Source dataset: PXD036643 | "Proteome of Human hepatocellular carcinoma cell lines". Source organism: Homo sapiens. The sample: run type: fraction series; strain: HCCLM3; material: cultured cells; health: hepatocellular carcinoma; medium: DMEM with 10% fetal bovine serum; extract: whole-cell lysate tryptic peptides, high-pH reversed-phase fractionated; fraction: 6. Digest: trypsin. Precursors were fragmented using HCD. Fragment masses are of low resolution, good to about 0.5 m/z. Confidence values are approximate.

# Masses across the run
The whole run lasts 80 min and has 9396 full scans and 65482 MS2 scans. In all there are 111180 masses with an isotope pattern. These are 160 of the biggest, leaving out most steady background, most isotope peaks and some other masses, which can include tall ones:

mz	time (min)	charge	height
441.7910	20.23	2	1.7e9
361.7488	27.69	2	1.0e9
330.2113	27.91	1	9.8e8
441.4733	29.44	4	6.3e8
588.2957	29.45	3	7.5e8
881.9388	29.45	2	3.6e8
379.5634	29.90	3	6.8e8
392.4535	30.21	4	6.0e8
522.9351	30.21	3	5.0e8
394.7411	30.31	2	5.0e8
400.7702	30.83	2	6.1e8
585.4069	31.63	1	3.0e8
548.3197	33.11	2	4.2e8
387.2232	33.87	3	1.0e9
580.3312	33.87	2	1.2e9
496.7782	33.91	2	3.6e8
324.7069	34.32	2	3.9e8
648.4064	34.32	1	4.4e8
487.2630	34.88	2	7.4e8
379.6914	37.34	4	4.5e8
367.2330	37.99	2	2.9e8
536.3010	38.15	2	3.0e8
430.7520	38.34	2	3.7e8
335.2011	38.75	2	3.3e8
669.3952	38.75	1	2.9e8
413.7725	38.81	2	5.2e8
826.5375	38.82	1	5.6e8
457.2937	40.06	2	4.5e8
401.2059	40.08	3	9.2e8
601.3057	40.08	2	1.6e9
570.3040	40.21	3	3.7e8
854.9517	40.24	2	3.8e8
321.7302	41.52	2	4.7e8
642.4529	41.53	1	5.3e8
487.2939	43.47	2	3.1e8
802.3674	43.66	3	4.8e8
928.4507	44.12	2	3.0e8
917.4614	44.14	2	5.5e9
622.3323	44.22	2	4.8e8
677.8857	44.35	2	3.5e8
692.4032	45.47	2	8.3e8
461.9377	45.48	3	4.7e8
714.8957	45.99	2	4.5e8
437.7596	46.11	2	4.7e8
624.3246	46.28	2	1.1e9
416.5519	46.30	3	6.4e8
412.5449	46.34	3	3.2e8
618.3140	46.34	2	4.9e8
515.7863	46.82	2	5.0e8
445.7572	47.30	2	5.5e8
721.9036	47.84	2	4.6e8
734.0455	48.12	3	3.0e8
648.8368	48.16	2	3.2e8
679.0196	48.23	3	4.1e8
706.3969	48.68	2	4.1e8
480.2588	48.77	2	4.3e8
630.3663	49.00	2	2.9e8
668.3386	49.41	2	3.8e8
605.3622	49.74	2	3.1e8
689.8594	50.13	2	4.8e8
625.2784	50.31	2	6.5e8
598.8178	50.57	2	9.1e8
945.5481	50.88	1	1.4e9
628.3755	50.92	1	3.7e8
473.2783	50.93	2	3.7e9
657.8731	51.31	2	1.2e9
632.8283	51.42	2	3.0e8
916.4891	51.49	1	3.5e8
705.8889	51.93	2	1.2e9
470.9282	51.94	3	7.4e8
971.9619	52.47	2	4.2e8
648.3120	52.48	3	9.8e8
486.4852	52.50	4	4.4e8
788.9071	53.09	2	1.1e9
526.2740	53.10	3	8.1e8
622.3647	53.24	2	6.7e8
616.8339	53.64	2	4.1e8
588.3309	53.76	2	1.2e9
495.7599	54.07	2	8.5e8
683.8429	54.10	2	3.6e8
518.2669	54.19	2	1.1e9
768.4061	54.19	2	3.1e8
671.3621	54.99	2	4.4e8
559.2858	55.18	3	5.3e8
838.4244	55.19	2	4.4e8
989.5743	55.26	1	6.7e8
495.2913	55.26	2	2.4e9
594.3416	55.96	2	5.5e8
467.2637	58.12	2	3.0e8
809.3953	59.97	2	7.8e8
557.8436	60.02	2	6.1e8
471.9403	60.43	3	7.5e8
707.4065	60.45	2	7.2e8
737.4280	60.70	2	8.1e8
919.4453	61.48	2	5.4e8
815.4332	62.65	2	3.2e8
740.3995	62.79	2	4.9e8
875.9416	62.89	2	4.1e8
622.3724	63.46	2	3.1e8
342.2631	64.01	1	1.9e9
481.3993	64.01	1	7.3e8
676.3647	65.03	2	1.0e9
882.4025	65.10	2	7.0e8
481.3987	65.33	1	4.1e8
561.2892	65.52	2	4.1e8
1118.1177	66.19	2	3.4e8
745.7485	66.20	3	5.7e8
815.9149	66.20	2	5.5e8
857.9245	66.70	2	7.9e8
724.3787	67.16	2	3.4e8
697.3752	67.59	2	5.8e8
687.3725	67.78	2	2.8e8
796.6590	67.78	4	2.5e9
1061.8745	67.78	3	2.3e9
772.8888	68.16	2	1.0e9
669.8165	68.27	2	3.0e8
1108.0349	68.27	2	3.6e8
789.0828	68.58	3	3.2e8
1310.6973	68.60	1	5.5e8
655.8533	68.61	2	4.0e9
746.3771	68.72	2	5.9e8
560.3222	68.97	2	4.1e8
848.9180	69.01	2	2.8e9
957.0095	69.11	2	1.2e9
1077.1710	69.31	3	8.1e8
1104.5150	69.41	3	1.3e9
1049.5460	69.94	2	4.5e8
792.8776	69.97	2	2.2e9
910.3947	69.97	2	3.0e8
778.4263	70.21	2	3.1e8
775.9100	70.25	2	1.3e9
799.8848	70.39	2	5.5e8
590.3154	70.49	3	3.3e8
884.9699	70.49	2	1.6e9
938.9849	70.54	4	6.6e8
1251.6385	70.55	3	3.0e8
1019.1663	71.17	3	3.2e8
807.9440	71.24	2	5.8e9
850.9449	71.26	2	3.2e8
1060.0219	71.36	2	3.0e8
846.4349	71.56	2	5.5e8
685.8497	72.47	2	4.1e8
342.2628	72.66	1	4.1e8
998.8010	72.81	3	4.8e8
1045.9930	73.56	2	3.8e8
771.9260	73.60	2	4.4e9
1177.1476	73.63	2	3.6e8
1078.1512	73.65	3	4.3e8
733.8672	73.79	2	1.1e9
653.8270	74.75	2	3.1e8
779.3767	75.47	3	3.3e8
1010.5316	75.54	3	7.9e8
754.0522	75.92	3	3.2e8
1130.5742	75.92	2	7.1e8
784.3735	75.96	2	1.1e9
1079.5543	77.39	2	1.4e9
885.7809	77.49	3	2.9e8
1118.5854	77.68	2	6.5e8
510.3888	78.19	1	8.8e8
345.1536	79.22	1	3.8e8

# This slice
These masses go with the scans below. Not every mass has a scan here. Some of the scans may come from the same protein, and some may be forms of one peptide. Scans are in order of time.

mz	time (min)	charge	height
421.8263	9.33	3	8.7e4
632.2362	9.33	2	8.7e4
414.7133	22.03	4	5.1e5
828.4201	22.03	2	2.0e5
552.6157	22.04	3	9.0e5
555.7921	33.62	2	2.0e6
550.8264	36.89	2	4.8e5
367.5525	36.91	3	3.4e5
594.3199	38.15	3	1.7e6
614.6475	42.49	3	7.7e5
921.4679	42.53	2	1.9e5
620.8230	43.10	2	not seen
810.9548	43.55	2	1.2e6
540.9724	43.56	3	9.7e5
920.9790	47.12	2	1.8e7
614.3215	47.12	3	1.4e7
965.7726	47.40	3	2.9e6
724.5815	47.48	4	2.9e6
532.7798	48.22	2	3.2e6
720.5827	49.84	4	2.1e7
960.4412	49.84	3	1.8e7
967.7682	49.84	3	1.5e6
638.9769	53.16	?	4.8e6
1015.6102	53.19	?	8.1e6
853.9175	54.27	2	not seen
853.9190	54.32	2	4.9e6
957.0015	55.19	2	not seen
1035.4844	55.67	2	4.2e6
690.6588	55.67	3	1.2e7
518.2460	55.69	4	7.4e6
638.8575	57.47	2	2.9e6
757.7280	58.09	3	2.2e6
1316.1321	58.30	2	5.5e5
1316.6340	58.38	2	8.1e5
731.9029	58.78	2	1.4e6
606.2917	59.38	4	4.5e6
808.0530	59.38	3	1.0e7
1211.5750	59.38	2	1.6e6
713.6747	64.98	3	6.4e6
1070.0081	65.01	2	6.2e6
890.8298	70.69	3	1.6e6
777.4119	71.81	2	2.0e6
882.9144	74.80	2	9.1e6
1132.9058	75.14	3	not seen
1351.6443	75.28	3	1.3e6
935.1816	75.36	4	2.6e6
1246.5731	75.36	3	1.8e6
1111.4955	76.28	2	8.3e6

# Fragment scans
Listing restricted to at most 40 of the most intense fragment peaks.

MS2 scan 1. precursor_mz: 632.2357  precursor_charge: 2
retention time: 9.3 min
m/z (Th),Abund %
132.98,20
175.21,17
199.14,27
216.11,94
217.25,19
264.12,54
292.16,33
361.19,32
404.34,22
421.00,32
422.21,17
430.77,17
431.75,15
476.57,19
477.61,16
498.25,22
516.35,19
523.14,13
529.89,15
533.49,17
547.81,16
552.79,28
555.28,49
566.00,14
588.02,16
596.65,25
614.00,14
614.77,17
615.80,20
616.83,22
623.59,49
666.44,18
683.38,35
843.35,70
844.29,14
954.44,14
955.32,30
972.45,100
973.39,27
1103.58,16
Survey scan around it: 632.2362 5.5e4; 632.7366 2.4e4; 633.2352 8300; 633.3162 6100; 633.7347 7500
Marked peaks:
175.21	y1
361.19	y3
498.25	y4
555.28	y5
683.38	y6
843.35	y7
972.45	y8
1103.58	y9
292.16	b2
421.00	b3
954.44	y8-H2O
132.98	a1
264.12	a2
623.59	p-H2O(2+)
844.29	y7 isotope
973.39	y8 isotope
First choice: C[+57.0215]MEC[+57.0215]QGHGER
Match confidence: very high, 99%

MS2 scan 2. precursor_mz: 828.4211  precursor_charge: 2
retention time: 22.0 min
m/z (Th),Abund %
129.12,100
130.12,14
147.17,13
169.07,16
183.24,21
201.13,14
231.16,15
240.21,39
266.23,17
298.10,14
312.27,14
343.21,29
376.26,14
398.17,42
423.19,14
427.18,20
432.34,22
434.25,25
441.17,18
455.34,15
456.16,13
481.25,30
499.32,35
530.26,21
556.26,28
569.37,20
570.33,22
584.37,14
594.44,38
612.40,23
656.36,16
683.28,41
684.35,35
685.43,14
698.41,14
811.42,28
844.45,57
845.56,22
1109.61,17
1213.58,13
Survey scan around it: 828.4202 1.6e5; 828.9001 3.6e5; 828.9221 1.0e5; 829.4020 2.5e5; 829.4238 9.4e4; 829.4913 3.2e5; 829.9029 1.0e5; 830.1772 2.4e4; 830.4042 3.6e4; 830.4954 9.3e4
Marked peaks:
147.17	y1
376.26	y4
844.45	y10
1109.61	y12
434.25	b3
584.37	b11(2+)
129.12	y1-H2O
201.13	y2-NH3
656.36	a5
845.56	y10 isotope
First choice: LC[+57.0215]C[+57.0215]LHKPGGSGLTGAK
Match confidence: very high, 99%

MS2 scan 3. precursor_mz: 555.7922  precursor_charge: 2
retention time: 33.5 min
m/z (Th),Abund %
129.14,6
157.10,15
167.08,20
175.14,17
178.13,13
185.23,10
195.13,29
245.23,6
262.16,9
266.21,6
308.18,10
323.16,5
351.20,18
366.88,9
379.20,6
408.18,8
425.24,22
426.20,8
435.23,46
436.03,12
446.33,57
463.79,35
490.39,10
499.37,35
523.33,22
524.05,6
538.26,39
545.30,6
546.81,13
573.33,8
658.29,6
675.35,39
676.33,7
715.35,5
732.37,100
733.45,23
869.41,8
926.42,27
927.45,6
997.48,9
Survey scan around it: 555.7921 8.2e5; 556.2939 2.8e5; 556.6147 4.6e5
Marked peaks:
175.14	y1
262.16	y2
425.24	y3
538.26	y4
675.35	y5
732.37	y6
366.88	y6(2+)
869.41	y7
435.23	y7(2+)
926.42	y8
463.79	y8(2+)
997.48	y9
499.37	y9(2+)
185.23	b2
379.20	b4
573.33	b6
245.23	y2-NH3
715.35	y6-NH3
490.39	y9-H2O(2+)
167.08	b2-H2O
351.20	a4
545.30	a6
157.10	a2 or y1-H2O
546.81	p-H2O(2+)
426.20	y3 isotope
676.33	y5 isotope
733.45	y6 isotope
927.45	y8 isotope
First choice: LAGHGHLYSR
Match confidence: very high, 99%

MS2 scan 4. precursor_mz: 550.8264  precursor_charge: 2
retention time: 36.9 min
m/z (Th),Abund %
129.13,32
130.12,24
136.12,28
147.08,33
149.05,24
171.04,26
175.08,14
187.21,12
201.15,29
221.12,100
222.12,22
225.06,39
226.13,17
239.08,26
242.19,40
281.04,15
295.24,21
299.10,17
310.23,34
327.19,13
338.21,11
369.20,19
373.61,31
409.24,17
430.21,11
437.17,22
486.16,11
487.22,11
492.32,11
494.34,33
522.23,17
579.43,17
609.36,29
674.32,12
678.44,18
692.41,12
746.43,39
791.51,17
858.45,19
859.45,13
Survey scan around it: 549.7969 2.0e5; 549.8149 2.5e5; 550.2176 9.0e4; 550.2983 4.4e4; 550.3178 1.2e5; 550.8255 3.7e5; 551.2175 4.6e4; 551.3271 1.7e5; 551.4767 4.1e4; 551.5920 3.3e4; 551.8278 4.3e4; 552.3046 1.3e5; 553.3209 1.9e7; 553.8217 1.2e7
Marked peaks:
147.08	y1
310.23	y2
409.24	y3
522.23	y4
609.36	y5
746.43	y6
373.61	y6(2+)
430.21	y7(2+)
494.34	y9(2+)
171.04	b2
242.19	b3
492.32	b5
579.43	b6
692.41	b7
791.51	b8
129.13	y1-H2O
674.32	b7-H2O
327.19	a4
136.12	Imm-Y
First choice: LGAIHSLVYK
Match confidence: very high, 99%

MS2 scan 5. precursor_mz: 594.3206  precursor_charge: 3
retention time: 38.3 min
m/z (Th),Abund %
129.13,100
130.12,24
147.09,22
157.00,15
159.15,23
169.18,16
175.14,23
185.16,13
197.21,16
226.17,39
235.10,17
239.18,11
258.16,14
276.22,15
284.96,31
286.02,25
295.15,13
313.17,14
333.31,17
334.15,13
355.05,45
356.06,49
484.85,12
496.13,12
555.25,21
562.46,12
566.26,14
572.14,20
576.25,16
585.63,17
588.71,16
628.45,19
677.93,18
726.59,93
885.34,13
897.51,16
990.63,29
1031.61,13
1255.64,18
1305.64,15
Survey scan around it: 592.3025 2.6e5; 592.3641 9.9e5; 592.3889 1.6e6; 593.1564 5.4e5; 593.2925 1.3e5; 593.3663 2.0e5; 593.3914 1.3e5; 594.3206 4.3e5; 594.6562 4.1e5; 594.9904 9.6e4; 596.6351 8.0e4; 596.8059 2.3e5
Marked peaks:
147.09	y1
276.22	y2
897.51	y7
1255.64	y10
628.45	y10(2+)
677.93	y11(2+)
726.59	y12(2+)
484.85	y12(3+)
129.13	y1-H2O
258.16	y2-H2O
185.16	b2-NH3
313.17	b3-NH3
356.06	b7-H2O(2+) or b7-NH3(2+)
588.71	p-H2O(3+)
159.15	Imm-W
First choice: SNKPVMARPPLQWEK
Match confidence: very high, 99%

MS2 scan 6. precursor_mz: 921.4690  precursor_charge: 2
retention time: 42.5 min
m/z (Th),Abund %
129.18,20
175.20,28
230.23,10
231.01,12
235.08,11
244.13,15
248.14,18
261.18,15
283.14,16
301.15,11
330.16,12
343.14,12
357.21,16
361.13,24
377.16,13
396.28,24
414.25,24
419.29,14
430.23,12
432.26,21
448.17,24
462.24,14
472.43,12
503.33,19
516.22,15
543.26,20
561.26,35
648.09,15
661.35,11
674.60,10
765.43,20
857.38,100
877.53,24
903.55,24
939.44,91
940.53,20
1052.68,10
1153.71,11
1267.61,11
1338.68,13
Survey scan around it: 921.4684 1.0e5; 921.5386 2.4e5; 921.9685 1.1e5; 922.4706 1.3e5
Marked peaks:
175.20	y1
648.09	y6
939.44	y9
1052.68	y10
1153.71	y11
1267.61	y12
1338.68	y13
357.21	b3
903.55	b8
516.22	y4-H2O
661.35	a6
940.53	y9 isotope
First choice: IKDFANTIPGHGGIMDR
Match confidence: very high, 98%

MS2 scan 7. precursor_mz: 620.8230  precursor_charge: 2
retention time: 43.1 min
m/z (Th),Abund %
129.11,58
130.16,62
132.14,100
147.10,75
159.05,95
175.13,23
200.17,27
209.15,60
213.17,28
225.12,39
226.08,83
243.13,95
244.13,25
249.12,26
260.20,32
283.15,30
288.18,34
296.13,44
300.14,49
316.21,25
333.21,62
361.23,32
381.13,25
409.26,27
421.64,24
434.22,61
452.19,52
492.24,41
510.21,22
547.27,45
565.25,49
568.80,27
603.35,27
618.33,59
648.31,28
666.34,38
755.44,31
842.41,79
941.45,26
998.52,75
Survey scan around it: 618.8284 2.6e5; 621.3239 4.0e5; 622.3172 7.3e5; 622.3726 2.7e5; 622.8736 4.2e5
Marked peaks:
147.10	y1
333.21	y2
434.22	y3
547.27	y4
618.33	y5
755.44	y6
842.41	y7
421.64	y7(2+)
941.45	y8
998.52	y9
243.13	b2
300.14	b3
129.11	y1-H2O
316.21	y2-NH3
225.12	b2-H2O
226.08	b2-NH3
283.15	b3-NH3
381.13	b4-H2O
159.05	Imm-W
First choice: NQGVSHALTWK
Match confidence: very high, 99%

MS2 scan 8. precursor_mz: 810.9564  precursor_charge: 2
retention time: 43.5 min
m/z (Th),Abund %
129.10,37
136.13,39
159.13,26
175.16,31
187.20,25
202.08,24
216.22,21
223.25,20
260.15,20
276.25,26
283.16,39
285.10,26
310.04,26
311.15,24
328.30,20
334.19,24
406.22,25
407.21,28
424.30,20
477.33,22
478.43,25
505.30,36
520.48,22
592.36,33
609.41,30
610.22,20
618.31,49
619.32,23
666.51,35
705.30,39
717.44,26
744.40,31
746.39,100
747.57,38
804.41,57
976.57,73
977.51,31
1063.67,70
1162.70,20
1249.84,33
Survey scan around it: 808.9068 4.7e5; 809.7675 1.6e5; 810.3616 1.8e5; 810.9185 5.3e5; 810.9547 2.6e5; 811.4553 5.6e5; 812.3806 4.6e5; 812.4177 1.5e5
Marked peaks:
260.15	y2
609.41	y5
666.51	y6
976.57	y9
1063.67	y10
1162.70	y11
1249.84	y12
285.10	b3
129.10	y1-H2O
977.51	y9 isotope
First choice: LGNSSVSPNVGHLVLK
Match confidence: very high, 99%

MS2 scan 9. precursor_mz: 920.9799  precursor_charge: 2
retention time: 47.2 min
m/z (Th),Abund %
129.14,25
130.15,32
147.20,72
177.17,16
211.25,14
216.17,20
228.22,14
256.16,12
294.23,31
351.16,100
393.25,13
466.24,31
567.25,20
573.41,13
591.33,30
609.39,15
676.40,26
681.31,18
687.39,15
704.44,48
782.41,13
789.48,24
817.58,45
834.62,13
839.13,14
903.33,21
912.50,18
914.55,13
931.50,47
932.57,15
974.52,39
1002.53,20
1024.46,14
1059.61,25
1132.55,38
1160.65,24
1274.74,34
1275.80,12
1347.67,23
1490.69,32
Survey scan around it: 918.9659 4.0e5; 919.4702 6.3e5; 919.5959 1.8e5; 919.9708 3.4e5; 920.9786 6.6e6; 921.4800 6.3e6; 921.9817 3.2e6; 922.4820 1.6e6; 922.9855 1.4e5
Marked peaks:
147.20	y1
294.23	y2
351.16	y3
466.24	y4
567.25	y5
681.31	y6
782.41	y7
1024.46	y10
256.16	b2
591.33	b5
704.44	b6
817.58	b7
931.50	b8
1002.53	b9
1059.61	b10
1160.65	b11
1274.74	b12
1490.69	b14
573.41	b5-H2O
687.39	b6-NH3
914.55	b8-NH3
228.22	a2
789.48	a7
129.14	a1 or y1-H2O
676.40	a6 or y13(2+)
932.57	b8 isotope
1275.80	b12 isotope
First choice: RVYATILNAGTNTDGFK
Match confidence: very high, 99%

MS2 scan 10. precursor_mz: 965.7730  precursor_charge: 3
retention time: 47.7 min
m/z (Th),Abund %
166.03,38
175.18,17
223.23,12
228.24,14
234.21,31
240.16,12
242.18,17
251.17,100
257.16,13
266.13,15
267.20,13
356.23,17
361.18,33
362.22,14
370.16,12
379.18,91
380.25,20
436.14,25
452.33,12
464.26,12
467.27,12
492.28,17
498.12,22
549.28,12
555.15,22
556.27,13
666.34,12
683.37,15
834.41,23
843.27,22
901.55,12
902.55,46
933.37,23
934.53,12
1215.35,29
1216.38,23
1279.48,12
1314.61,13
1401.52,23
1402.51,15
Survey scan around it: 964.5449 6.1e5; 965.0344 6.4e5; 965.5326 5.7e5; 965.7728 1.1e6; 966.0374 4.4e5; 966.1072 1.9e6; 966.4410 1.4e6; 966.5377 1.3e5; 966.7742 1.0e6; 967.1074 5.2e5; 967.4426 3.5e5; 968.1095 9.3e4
Compared with scan 1, this peptide measures about 1631.84 Da heavier. Shared peaks include that scan's y1, y3, y4, y5, y6 and y7.
Marked peaks:
175.18	y1
361.18	y3
498.12	y4
555.15	y5
683.37	y6
843.27	y7
1279.48	y10
251.17	b2
379.18	b3
492.28	b4
549.28	b5
834.41	b8
933.37	b9
467.27	b9(2+)
666.34	y6-NH3
223.23	a2
464.26	a4
380.25	b3 isotope
934.53	b9 isotope
First choice: IHQIGPGMVQQIQSVC[+57.0215]M[+15.9949]EC[+57.0215]QGHGER
Match confidence: very high, 99%

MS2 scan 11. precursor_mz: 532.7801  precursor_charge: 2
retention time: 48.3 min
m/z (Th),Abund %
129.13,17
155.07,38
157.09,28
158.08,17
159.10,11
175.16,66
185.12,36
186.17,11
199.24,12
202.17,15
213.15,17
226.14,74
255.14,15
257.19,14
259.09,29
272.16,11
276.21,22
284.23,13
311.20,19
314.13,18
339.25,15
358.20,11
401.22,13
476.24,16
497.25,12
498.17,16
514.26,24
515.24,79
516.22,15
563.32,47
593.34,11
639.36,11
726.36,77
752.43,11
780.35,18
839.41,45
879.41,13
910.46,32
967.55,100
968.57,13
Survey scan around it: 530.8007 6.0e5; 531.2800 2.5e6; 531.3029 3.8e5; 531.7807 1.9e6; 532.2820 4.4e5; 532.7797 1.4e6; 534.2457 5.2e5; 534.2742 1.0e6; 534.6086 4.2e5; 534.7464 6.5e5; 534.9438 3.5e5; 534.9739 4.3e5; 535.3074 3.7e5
Marked peaks:
175.16	y1
476.24	y4
563.32	y5
726.36	y6
839.41	y7
910.46	y8
967.55	y9
155.07	b2
226.14	b3
339.25	b4
157.09	y1-H2O
401.22	y3-H2O
311.20	a4
968.57	y9 isotope
First choice: PGALYSGLMR
Match confidence: very high, 99%

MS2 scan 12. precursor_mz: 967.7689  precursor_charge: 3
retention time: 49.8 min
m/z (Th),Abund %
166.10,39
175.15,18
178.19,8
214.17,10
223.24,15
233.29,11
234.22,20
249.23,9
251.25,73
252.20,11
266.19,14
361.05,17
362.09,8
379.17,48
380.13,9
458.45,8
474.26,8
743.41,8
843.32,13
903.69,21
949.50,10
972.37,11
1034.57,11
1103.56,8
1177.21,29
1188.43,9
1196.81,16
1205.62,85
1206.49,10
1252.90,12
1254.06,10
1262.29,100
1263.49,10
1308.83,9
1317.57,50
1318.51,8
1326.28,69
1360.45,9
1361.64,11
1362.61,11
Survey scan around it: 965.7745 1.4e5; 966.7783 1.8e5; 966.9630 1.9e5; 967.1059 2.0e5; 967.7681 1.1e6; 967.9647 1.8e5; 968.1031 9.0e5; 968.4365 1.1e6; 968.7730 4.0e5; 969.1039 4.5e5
Marked peaks: none made
First choice: unknown

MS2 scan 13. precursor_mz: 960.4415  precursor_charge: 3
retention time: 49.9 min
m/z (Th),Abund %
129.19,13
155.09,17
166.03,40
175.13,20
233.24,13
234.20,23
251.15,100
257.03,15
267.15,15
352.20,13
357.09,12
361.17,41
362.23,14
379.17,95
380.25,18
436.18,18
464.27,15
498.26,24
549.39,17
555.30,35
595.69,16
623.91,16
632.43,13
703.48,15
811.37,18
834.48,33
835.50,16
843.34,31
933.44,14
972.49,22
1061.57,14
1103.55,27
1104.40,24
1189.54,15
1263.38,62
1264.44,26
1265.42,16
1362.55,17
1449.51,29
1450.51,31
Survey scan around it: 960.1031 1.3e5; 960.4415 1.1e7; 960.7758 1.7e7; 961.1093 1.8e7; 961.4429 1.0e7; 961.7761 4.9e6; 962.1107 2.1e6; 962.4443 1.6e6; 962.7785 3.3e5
Relative to scan 10, the neutral mass is about 15.99 Da lighter. Shared peaks include that scan's b5, b8, b9, y1, y3, y4, y5 and y7. Shifted by that mass: that scan's y10 to 1263.38.
Marked peaks:
175.13	y1
361.17	y3
498.26	y4
555.30	y5
843.34	y7
972.49	y8
1103.55	y9
1263.38	y10
632.43	y10(2+)
1362.55	y11
1449.51	y12
251.15	b2
379.17	b3
549.39	b5
703.48	b7
352.20	b7(2+)
834.48	b8
933.44	b9
1061.57	b10
1189.54	b11
595.69	b11(2+)
233.24	b2-H2O
464.27	a4
380.25	b3 isotope
835.50	b8 isotope
1264.44	y10 isotope
1450.51	y12 isotope
First choice: IHQIGPGMVQQIQSVC[+57.0215]MEC[+57.0215]QGHGER
Match confidence: very high, 99%

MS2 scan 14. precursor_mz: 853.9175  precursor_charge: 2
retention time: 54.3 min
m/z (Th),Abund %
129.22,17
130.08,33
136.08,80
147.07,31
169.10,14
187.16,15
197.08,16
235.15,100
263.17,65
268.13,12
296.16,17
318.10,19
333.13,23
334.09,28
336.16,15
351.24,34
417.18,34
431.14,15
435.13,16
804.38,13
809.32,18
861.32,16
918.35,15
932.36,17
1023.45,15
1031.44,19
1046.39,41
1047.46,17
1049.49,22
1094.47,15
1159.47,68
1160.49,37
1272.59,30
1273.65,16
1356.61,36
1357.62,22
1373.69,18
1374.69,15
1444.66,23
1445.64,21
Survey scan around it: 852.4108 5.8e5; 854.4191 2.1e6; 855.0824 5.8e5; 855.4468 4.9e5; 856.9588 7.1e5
Compared with scan 9, this peptide measures about 134.12 Da lighter. Recurring here: that scan's y1 and y3. Shifted by that mass: scan 9's b14 to 1356.61 (b13 here).
Marked peaks:
147.07	y1
351.24	y3
861.32	y8
431.14	y8(2+)
932.36	y9
1046.39	y10
1159.47	y11
1272.59	y12
1373.69	y13
1444.66	y14
263.17	b2
334.09	b3
435.13	b4
1356.61	b13
130.08	y1-NH3
333.13	y3-H2O
417.18	b4-H2O
235.15	a2
804.38	y7 or y15(2+)
136.08	Imm-Y
1047.46	y10 isotope
1160.49	y11 isotope
1273.65	y12 isotope
1357.62	b13 isotope
1374.69	y13 isotope
1445.64	y14 isotope
First choice: VYATILNAGTNTDGFK, carrying a sodium ion in place of a proton (+21.982 Da) at an undetermined site
Match confidence: high, 90%

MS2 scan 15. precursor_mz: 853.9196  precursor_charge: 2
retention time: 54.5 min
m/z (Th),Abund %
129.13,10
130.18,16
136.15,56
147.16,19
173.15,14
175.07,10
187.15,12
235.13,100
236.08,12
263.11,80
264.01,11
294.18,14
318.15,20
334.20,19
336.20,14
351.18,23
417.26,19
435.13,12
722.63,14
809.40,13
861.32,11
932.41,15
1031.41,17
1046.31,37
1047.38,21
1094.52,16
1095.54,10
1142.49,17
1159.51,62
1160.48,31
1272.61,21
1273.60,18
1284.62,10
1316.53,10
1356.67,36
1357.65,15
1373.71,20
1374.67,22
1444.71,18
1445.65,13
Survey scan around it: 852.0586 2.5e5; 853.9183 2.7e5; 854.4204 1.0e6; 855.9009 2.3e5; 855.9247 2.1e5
Same precursor as scan 14 and at about the same time. Shared peaks include scan 14's y3, y8, y9, y10, y11, y12, y13 and y14.
Marked peaks:
147.16	y1
294.18	y2
351.18	y3
861.32	y8
932.41	y9
1046.31	y10
1159.51	y11
1272.61	y12
1373.71	y13
1444.71	y14
263.11	b2
334.20	b3
435.13	b4
1356.67	b13
129.13	y1-H2O
130.18	y1-NH3
1142.49	y11-NH3
417.26	b4-H2O
235.13	a2
136.15	Imm-Y
1047.38	y10 isotope
1160.48	y11 isotope
1273.60	y12 isotope
1357.65	b13 isotope
1445.65	y14 isotope
First choice: VYATILNAGTNTDGFK with a sodium ion in place of a proton (+21.982 Da); the site is not settled
Match confidence: high, 90%

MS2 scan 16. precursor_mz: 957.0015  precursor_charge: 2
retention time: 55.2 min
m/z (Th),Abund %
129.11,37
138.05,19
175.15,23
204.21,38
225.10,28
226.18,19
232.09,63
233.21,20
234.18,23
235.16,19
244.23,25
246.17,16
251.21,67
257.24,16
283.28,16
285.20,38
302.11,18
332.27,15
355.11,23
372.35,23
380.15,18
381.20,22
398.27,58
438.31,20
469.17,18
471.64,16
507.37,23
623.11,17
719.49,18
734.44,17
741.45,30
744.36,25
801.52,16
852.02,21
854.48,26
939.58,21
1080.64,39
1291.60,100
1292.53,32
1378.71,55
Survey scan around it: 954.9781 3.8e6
Marked peaks:
175.15	y1
232.09	y2
741.45	y7
854.48	y8
1080.64	y10
1291.60	y12
1378.71	y13
251.21	b2
398.27	b3
719.49	b6
234.18	b2-NH3
380.15	b3-H2O
381.20	b3-NH3
507.37	a4
1292.53	y12 isotope
First choice: LHFHSPNPEIPALLDGR
Match confidence: very high, 99%

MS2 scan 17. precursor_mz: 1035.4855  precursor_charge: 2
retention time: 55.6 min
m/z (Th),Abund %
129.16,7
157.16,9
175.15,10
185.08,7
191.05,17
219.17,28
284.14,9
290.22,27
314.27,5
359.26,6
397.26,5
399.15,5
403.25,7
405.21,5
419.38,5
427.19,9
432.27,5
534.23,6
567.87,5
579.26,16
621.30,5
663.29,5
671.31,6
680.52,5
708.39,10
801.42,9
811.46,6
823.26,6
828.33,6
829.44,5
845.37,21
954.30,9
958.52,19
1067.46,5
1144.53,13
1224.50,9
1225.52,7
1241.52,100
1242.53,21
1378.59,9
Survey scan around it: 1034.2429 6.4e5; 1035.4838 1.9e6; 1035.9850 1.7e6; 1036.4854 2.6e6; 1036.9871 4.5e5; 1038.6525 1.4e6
Marked peaks:
175.15	y1
419.38	y3
579.26	y4
708.39	y5
845.37	y6
958.52	y7
1144.53	y8
1241.52	y9
621.30	y9(2+)
1378.59	y10
219.17	b2
290.22	b3
403.25	b4
829.44	b8
157.16	y1-H2O
828.33	y6-NH3
1224.50	y9-NH3
811.46	b8-H2O
191.05	a2
801.42	a8
1242.53	y9 isotope
First choice: AFAIDSSHPWLHEC[+57.0215]MIR
Match confidence: very high, 99%

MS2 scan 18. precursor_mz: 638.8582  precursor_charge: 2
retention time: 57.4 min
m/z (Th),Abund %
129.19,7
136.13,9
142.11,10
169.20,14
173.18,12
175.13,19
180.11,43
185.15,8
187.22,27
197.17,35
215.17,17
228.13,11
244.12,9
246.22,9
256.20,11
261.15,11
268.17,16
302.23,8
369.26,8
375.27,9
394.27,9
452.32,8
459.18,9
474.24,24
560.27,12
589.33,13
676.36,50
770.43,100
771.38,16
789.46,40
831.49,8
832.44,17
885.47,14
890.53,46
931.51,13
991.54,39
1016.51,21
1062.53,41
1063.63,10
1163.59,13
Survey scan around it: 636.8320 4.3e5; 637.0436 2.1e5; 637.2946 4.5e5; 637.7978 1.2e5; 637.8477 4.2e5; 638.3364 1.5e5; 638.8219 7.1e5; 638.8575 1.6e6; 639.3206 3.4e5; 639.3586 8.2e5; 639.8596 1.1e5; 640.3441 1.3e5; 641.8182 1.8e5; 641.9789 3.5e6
Marked peaks:
175.13	y1
375.27	y3
474.24	y4
589.33	y5
676.36	y6
789.46	y7
890.53	y8
991.54	y9
1062.53	y10
1163.59	y11
215.17	b2
244.12	y2-H2O
197.17	b2-H2O
268.17	b3-H2O
369.26	b4-H2O
187.22	a2
1063.63	y10 isotope
First choice: LTATTLSDVLSR
Match confidence: very high, 99%

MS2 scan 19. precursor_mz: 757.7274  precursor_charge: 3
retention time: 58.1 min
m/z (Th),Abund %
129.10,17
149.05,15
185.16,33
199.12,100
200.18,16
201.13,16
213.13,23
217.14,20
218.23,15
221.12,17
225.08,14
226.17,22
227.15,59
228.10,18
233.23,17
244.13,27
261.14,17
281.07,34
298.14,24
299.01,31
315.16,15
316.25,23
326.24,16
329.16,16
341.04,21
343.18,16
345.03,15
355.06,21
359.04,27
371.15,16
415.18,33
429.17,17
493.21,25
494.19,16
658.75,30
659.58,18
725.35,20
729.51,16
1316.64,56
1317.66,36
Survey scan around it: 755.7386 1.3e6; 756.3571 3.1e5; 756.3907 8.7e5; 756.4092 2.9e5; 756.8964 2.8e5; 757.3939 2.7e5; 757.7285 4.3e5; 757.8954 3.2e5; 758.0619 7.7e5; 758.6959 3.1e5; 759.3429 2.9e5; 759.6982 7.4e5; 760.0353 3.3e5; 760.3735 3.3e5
Marked peaks:
493.21	y4
729.51	y6
429.17	y7(2+)
1316.64	y11
658.75	y11(2+)
227.15	b2
326.24	b3
129.10	y1-H2O
329.16	y3-NH3
199.12	a2
298.14	a3
1317.66	y11 isotope
First choice: LIVTDVNEAPQFSQHVFQAK
Match confidence: high, 90%

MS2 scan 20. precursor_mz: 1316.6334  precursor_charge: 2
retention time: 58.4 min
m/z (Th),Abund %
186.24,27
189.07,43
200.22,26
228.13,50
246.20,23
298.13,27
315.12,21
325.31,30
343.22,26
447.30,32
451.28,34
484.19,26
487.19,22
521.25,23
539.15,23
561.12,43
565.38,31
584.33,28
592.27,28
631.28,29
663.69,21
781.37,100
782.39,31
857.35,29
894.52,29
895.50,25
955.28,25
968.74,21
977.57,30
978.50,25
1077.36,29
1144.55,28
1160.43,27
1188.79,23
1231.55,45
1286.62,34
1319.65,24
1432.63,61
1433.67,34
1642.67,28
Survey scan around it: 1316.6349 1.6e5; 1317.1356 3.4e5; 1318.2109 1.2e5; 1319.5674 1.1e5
Marked peaks:
447.30	y4
561.12	y5
781.37	y7
894.52	y8
1144.55	y10
1231.55	y11
1432.63	y13
1642.67	y15
189.07	b2
487.19	b5
343.22	y3-NH3
584.33	b6-NH3
228.13	b3-H2O or y2-H2O
246.20	y2 or b3
782.39	y7 isotope
1433.67	y13 isotope
First choice: STGQLNLSTSPINSSSYLGYNSNAR via the M+1 peak
Match confidence: high, 90%

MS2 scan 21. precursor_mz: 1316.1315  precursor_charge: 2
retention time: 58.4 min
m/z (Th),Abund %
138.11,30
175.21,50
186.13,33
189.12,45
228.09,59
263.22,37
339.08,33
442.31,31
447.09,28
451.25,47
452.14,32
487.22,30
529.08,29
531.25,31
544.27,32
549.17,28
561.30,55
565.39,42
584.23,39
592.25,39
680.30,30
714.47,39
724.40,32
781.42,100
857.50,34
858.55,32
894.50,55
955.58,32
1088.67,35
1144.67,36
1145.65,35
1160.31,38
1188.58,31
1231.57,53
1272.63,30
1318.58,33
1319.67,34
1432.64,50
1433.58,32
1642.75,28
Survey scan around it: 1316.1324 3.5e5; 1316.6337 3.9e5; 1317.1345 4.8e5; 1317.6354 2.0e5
Marked peaks:
175.21	y1
447.09	y4
561.30	y5
724.40	y6
781.42	y7
894.50	y8
1144.67	y10
1231.57	y11
1318.58	y12
1432.64	y13
1642.75	y15
1272.63	y24(2+)
189.12	b2
487.22	b5
714.47	b7
584.23	b6-NH3
228.09	b3-H2O or y2-H2O
1319.67	y12 isotope
1433.58	y13 isotope
First choice: STGQLNLSTSPINSSSYLGYNSNAR
Match confidence: very high, 99%

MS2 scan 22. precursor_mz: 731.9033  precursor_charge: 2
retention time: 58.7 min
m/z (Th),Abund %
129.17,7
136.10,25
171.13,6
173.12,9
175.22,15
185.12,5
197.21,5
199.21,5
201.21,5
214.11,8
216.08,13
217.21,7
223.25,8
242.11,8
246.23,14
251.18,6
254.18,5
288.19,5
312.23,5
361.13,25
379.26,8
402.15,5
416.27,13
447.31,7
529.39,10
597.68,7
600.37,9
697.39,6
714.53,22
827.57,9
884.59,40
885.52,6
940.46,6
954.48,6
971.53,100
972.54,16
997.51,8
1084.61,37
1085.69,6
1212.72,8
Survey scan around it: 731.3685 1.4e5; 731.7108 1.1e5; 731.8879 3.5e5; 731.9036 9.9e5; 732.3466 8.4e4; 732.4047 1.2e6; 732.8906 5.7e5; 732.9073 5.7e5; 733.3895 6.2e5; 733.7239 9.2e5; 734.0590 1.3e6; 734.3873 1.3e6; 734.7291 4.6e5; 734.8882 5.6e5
Marked peaks:
175.22	y1
288.19	y2
416.27	y3
529.39	y4
600.37	y5
714.53	y6
827.57	y7
884.59	y8
971.53	y9
1084.61	y10
1212.72	y11
251.18	b2
379.26	b3
697.39	y6-NH3
954.48	y9-NH3
361.13	b3-H2O
223.25	a2
885.52	y8 isotope
972.54	y9 isotope
1085.69	y10 isotope
First choice: YSQISGLNALQLR
Match confidence: very high, 99%

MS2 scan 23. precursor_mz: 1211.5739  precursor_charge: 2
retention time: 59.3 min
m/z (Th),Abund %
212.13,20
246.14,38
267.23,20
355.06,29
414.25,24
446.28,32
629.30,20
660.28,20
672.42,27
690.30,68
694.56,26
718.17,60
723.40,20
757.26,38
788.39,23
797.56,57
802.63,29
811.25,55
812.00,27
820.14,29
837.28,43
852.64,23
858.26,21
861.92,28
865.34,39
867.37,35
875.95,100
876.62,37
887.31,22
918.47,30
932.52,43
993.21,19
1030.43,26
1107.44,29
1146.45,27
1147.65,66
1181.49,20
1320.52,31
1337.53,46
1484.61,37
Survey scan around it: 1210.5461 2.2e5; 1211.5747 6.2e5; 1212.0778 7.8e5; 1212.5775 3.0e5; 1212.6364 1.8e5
Marked peaks:
246.14	y2
446.28	y4
672.42	y6
718.17	b6
865.34	b7
993.21	b8
1107.44	b9
1337.53	b11
1484.61	b12
811.25	b13(2+)
875.95	b14(2+)
932.52	b15(2+)
1320.52	b11-NH3
660.28	b11-H2O(2+)
690.30	a6
1030.43	y17(2+) or b17-H2O(2+)
First choice: FTDC[+57.0215]GHFQNTEFHELITVVK
Match confidence: very high, 99%

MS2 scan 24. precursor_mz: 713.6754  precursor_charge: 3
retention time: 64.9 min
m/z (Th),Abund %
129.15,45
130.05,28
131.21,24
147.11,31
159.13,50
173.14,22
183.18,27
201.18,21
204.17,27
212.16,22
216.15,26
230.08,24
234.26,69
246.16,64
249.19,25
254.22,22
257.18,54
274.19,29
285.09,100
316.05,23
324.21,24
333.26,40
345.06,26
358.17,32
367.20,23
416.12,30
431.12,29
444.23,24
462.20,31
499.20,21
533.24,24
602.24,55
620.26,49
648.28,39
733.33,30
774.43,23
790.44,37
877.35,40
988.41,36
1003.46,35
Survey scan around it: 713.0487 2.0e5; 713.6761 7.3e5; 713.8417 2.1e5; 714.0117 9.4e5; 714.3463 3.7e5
Marked peaks:
147.11	y1
234.26	y2
333.26	y3
462.20	y4
648.28	y5
285.09	b2
533.24	b4
620.26	b5
733.33	b6
367.20	b6(2+)
790.44	b7
129.15	y1-H2O
216.15	y2-H2O
444.23	y4-H2O
602.24	b5-H2O
1003.46	b10-H2O
257.18	a2
358.17	a3
877.35	y7 or b8
159.13	Imm-W
First choice: HFTFSLGSGSLQNDWEVSK
Match confidence: very high, 99%

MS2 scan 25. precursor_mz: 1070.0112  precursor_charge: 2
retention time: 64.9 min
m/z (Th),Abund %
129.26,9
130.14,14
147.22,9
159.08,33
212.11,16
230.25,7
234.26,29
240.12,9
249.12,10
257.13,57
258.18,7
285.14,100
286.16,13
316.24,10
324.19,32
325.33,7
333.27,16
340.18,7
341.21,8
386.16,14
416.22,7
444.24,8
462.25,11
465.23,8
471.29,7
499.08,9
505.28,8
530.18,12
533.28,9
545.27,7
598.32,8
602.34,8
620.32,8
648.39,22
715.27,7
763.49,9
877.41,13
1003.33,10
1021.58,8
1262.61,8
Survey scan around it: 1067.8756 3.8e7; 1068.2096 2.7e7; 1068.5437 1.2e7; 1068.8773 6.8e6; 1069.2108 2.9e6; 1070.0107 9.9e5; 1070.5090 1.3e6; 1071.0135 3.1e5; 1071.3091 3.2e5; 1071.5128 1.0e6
The same neutral mass as scan 24, in a different charge state and at about the same time. Recurring here: scan 24's b2, b4, b5, y1, y2, y3, y4 and y5.
Marked peaks:
147.22	y1
234.26	y2
333.27	y3
462.25	y4
648.39	y5
763.49	y6
285.14	b2
386.16	b3
533.28	b4
620.32	b5
1021.58	b10
130.14	y1-NH3
316.24	y3-NH3
444.24	y4-H2O
602.34	b5-H2O
715.27	b6-H2O
257.13	a2
505.28	a4
877.41	y7 or b8
1262.61	y11 or b12
159.08	Imm-W
First choice: HFTFSLGSGSLQNDWEVSK
Match confidence: very high, 99%

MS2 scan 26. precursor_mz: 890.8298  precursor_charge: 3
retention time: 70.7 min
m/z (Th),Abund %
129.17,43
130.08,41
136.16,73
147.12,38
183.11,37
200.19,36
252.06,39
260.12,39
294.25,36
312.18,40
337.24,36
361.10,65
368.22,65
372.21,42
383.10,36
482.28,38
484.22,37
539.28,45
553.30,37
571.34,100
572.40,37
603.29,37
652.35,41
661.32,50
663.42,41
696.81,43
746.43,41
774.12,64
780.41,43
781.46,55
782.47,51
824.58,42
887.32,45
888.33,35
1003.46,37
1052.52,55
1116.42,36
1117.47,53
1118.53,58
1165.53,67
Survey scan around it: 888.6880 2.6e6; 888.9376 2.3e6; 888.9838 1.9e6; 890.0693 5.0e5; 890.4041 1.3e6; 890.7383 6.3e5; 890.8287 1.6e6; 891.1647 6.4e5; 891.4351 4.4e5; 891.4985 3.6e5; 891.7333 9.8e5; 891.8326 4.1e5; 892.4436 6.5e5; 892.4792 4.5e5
Marked peaks:
147.12	y1
260.12	y2
361.10	y3
571.34	y5
824.58	y8
1052.52	y10
1165.53	y11
1116.42	y22(2+)
553.30	b5
780.41	b7
696.81	b14(2+)
572.40	y5 isotope
First choice: STHNLQVAALDANGIIVEGPVPITIK
Match confidence: high, 90%

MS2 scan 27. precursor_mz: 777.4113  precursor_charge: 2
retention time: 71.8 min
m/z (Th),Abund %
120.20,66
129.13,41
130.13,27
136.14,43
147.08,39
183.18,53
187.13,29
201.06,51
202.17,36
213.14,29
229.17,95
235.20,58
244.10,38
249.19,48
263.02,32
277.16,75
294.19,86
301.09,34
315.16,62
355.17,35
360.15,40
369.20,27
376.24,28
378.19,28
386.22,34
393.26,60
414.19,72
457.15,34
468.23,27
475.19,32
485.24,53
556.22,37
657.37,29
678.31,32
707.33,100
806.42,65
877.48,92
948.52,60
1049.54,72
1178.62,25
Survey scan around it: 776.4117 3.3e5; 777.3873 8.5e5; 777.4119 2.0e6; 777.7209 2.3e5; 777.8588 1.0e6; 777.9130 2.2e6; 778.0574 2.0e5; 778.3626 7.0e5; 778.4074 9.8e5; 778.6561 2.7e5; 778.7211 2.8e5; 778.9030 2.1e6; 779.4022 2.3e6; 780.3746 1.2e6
Marked peaks:
147.08	y1
294.19	y2
393.26	y3
707.33	y6
806.42	y7
877.48	y8
948.52	y9
1049.54	y10
1178.62	y11
229.17	b2
376.24	b3
129.13	y1-H2O
201.06	a2
120.20	Imm-F
First choice: LDFETAAVSNIVFK
Match confidence: very high, 99%

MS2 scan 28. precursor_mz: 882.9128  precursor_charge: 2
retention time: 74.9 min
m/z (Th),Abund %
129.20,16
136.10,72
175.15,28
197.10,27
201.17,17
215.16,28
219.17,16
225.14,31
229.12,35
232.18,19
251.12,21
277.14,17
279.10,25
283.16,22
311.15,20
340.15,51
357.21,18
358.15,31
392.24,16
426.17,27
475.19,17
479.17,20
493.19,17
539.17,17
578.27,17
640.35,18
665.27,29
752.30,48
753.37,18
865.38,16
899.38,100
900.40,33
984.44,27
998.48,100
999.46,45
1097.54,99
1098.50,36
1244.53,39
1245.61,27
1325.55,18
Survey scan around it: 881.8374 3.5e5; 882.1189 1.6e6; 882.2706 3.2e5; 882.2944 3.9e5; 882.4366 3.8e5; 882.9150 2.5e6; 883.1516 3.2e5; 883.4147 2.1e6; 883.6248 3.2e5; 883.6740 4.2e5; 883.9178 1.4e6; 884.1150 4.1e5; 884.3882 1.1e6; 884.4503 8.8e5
Marked peaks:
175.15	y1
232.18	y2
392.24	y3
479.17	y4
578.27	y5
665.27	y6
752.30	y7
899.38	y8
998.48	y9
1097.54	y10
1244.53	y11
358.15	b3
225.14	b2-H2O
340.15	b3-H2O
215.16	a2
493.19	a4
640.35	a5
136.10	Imm-Y
753.37	y7 isotope
900.40	y8 isotope
999.46	y9 isotope
1098.50	y10 isotope
1245.61	y11 isotope
First choice: ELDYFVVFSSVSC[+57.0215]GR
Match confidence: very high, 99%

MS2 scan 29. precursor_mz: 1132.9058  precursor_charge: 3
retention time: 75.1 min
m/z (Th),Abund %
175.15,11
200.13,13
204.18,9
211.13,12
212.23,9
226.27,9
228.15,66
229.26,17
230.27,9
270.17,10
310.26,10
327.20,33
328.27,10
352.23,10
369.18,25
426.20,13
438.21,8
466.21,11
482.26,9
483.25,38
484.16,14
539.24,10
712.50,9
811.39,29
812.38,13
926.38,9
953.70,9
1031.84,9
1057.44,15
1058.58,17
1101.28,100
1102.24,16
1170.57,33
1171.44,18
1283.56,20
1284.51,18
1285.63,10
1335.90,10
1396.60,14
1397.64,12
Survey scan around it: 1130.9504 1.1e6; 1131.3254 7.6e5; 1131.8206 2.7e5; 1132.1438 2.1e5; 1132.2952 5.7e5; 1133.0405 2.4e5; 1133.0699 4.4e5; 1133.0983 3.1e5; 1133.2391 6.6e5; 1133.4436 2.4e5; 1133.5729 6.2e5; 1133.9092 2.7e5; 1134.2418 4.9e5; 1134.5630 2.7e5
Marked peaks:
175.15	y1
369.18	y3
483.25	y4
811.39	y7
926.38	y8
1057.44	y9
1170.57	y10
1283.56	y11
1396.60	y12
1335.90	y25(2+)
228.15	b2
327.20	b3
426.20	b4
352.23	y3-NH3
466.21	y4-NH3
211.13	b2-NH3
200.13	a2
484.16	y4 isotope
812.38	y7 isotope
1171.44	y10 isotope
1284.51	y11 isotope
1397.64	y12 isotope
First choice: VQVVATEVGGSSLSSVSEFHLILMDVNDNPPR
Match confidence: high, 90%

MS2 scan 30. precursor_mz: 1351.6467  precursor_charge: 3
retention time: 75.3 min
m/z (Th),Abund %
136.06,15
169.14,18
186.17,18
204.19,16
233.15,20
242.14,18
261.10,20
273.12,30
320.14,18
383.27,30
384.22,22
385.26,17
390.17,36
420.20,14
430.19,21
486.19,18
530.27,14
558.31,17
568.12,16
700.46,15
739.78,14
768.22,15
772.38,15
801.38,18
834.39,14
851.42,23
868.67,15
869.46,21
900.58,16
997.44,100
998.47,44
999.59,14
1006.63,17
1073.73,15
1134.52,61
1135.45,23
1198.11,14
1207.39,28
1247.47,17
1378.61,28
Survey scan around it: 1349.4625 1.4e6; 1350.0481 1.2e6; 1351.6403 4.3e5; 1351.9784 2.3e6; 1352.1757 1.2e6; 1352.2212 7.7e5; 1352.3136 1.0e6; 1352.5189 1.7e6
Marked peaks:
430.19	y4
801.38	y7
997.44	y9
1134.52	y10
1247.47	y11
1378.61	y12
739.78	y13(2+)
1073.73	y19(2+)
1207.39	y22(2+)
242.14	b2
1198.11	y22-H2O(2+)
486.19	a5
136.06	Imm-Y
998.47	y9 isotope
1135.45	y10 isotope
First choice: LQSGQFGDVGFNPYEPAVDFFSGDVMIHPVTNRPADK via the M+1 peak
Match confidence: high, 85%
Next best: other, very low, 15%

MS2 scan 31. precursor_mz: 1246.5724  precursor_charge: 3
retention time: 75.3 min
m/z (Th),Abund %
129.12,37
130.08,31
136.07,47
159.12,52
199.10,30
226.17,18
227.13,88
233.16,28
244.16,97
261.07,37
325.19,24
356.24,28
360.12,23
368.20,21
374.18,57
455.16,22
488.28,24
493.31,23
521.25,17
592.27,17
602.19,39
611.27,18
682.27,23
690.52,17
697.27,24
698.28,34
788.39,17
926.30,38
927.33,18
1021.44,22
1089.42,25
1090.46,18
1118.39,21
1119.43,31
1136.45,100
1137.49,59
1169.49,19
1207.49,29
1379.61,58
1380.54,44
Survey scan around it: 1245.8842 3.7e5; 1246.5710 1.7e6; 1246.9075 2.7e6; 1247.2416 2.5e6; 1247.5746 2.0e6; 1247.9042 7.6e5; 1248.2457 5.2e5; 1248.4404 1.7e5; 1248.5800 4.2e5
Marked peaks:
244.16	y2
611.27	y5
698.28	y6
1169.49	y10
1379.61	y12
690.52	y12(2+)
261.07	b2
360.12	b3
488.28	b4
1089.42	b9
682.27	b11(2+)
129.12	y1-H2O
226.17	y2-H2O
227.13	y2-NH3
697.27	b6-NH3
233.16	a2
136.07	Imm-Y
159.12	Imm-W
1090.46	b9 isotope
1380.54	y12 isotope
First choice: YPVKPEEMDWSELYPEFFAPLTQNQSHDDPK
Match confidence: high, 90%

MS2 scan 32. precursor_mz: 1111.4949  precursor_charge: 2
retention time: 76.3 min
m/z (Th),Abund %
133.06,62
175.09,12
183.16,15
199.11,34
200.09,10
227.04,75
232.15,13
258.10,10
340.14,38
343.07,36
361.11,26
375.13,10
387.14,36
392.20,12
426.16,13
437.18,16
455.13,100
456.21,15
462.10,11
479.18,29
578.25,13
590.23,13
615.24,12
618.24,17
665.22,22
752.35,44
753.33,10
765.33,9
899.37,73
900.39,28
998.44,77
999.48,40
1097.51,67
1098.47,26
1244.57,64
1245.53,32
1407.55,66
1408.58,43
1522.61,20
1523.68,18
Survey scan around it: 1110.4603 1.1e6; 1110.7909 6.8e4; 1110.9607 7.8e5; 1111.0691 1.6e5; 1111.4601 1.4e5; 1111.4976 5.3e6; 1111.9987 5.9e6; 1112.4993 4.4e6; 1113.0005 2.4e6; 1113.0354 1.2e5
Compared with scan 28, this peptide measures about 457.16 Da heavier. The peaks in common include that scan's y4, y5, y6, y7, y8, y9, y10 and y11.
Marked peaks:
175.09	y1
232.15	y2
392.20	y3
479.18	y4
578.25	y5
665.22	y6
752.35	y7
899.37	y8
998.44	y9
1097.51	y10
1244.57	y11
1407.55	y12
1522.61	y13
361.11	b3
375.13	y3-NH3
462.10	y4-NH3
183.16	b2-H2O
343.07	b3-H2O
753.33	y7 isotope
900.39	y8 isotope
999.48	y9 isotope
1098.47	y10 isotope
1245.53	y11 isotope
1408.58	y12 isotope
1523.68	y13 isotope
First choice: EAC[+57.0215]PELDYFVVFSSVSC[+57.0215]GR
Match confidence: very high, 99%

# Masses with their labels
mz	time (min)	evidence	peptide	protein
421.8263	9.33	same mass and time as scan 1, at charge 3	C[+57.0215]MEC[+57.0215]QGHGER	DNAJA1
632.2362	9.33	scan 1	C[+57.0215]MEC[+57.0215]QGHGER	DNAJA1
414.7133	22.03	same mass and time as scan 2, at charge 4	LC[+57.0215]C[+57.0215]LHKPGGSGLTGAK	EXOSC8
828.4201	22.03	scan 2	LC[+57.0215]C[+57.0215]LHKPGGSGLTGAK	EXOSC8
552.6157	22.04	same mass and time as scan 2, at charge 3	LC[+57.0215]C[+57.0215]LHKPGGSGLTGAK	EXOSC8
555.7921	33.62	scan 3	LAGHGHLYSR	FASN
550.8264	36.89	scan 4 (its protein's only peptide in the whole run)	LGAIHSLVYK	OPHN1 (rests on one peptide)
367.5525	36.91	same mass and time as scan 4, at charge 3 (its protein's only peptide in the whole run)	LGAIHSLVYK	OPHN1 (rests on one peptide)
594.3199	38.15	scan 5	SNKPVMARPPLQWEK	PLEKHG3
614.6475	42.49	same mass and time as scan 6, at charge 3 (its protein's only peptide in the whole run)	IKDFANTIPGHGGIMDR	CDS1 (or a close relative) (rests on one peptide)
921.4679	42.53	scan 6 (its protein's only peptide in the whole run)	IKDFANTIPGHGGIMDR	CDS1 (or a close relative) (rests on one peptide)
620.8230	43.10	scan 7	NQGVSHALTWK	IPO7
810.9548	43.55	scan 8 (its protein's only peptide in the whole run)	LGNSSVSPNVGHLVLK	RUSC2 (rests on one peptide)
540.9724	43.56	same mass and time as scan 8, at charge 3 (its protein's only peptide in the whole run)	LGNSSVSPNVGHLVLK	RUSC2 (rests on one peptide)
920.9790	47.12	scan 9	RVYATILNAGTNTDGFK	FASN
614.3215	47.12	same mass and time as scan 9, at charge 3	RVYATILNAGTNTDGFK	FASN
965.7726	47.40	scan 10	IHQIGPGMVQQIQSVC[+57.0215]M[+15.9949]EC[+57.0215]QGHGER	DNAJA1
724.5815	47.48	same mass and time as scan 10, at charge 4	IHQIGPGMVQQIQSVC[+57.0215]M[+15.9949]EC[+57.0215]QGHGER	DNAJA1
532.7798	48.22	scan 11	PGALYSGLMR	CYP2S1
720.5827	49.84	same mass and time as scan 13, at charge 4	IHQIGPGMVQQIQSVC[+57.0215]MEC[+57.0215]QGHGER	DNAJA1
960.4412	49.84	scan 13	IHQIGPGMVQQIQSVC[+57.0215]MEC[+57.0215]QGHGER	DNAJA1
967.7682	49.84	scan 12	unlabelled	-
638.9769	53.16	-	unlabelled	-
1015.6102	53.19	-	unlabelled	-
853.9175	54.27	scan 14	VYATILNAGTNTDGFK + a sodium ion in place of a proton (+21.982 Da) (site open)	FASN
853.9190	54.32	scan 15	VYATILNAGTNTDGFK with a sodium ion in place of a proton (+21.982 Da) (unlocalised)	FASN
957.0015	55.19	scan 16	LHFHSPNPEIPALLDGR	FASN
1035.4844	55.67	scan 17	AFAIDSSHPWLHEC[+57.0215]MIR	NAA15
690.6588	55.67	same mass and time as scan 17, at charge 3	AFAIDSSHPWLHEC[+57.0215]MIR	NAA15
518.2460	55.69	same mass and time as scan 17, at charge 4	AFAIDSSHPWLHEC[+57.0215]MIR	NAA15
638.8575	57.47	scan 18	LTATTLSDVLSR	FRYL
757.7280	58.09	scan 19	LIVTDVNEAPQFSQHVFQAK	CDH17
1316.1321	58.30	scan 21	STGQLNLSTSPINSSSYLGYNSNAR	FRYL
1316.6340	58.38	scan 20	STGQLNLSTSPINSSSYLGYNSNAR via the M+1 peak	FRYL
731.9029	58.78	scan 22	YSQISGLNALQLR	PIGS
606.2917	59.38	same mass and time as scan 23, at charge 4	FTDC[+57.0215]GHFQNTEFHELITVVK	RBBP9
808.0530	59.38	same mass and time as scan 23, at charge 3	FTDC[+57.0215]GHFQNTEFHELITVVK	RBBP9
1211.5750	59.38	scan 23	FTDC[+57.0215]GHFQNTEFHELITVVK	RBBP9
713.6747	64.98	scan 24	HFTFSLGSGSLQNDWEVSK	CDH17
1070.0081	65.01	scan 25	HFTFSLGSGSLQNDWEVSK	CDH17
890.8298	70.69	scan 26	STHNLQVAALDANGIIVEGPVPITIK	CDH17
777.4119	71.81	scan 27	LDFETAAVSNIVFK	CDH17
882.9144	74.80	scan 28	ELDYFVVFSSVSC[+57.0215]GR	FASN
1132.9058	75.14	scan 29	VQVVATEVGGSSLSSVSEFHLILMDVNDNPPR	CDH17
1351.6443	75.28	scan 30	LQSGQFGDVGFNPYEPAVDFFSGDVMIHPVTNRPADK via the M+1 peak	BOP1
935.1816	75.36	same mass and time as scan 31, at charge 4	YPVKPEEMDWSELYPEFFAPLTQNQSHDDPK	METTL1
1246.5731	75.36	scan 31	YPVKPEEMDWSELYPEFFAPLTQNQSHDDPK	METTL1
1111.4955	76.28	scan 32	EAC[+57.0215]PELDYFVVFSSVSC[+57.0215]GR	FASN

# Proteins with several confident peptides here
- Scans 1, 10 and 13: 2 peptides of DnaJ homolog subfamily A member 1 (DNAJA1, P31689). These scans cover residues 162-186 of its 397 residues.
- Scans 3, 9, 14, 15, 16, 28 and 32: 6 peptides of Fatty acid synthase (FASN, P49327). These scans cover residues 241-257, 357-373, 1246-1255 and 2008-2026 of its 2511 residues.
- Scans 18, 20 and 21: 2 peptides of Protein furry homolog-like (FRYL, O94915). These scans cover residues 1840-1851 and 1914-1938 of its 3013 residues.
- Scans 19, 24, 25, 26, 27 and 29: 5 peptides of Cadherin-17 (CDH17, Q12864). These scans cover residues 90-115, 519-532, 555-574, 635-666 and 702-720 of its 832 residues.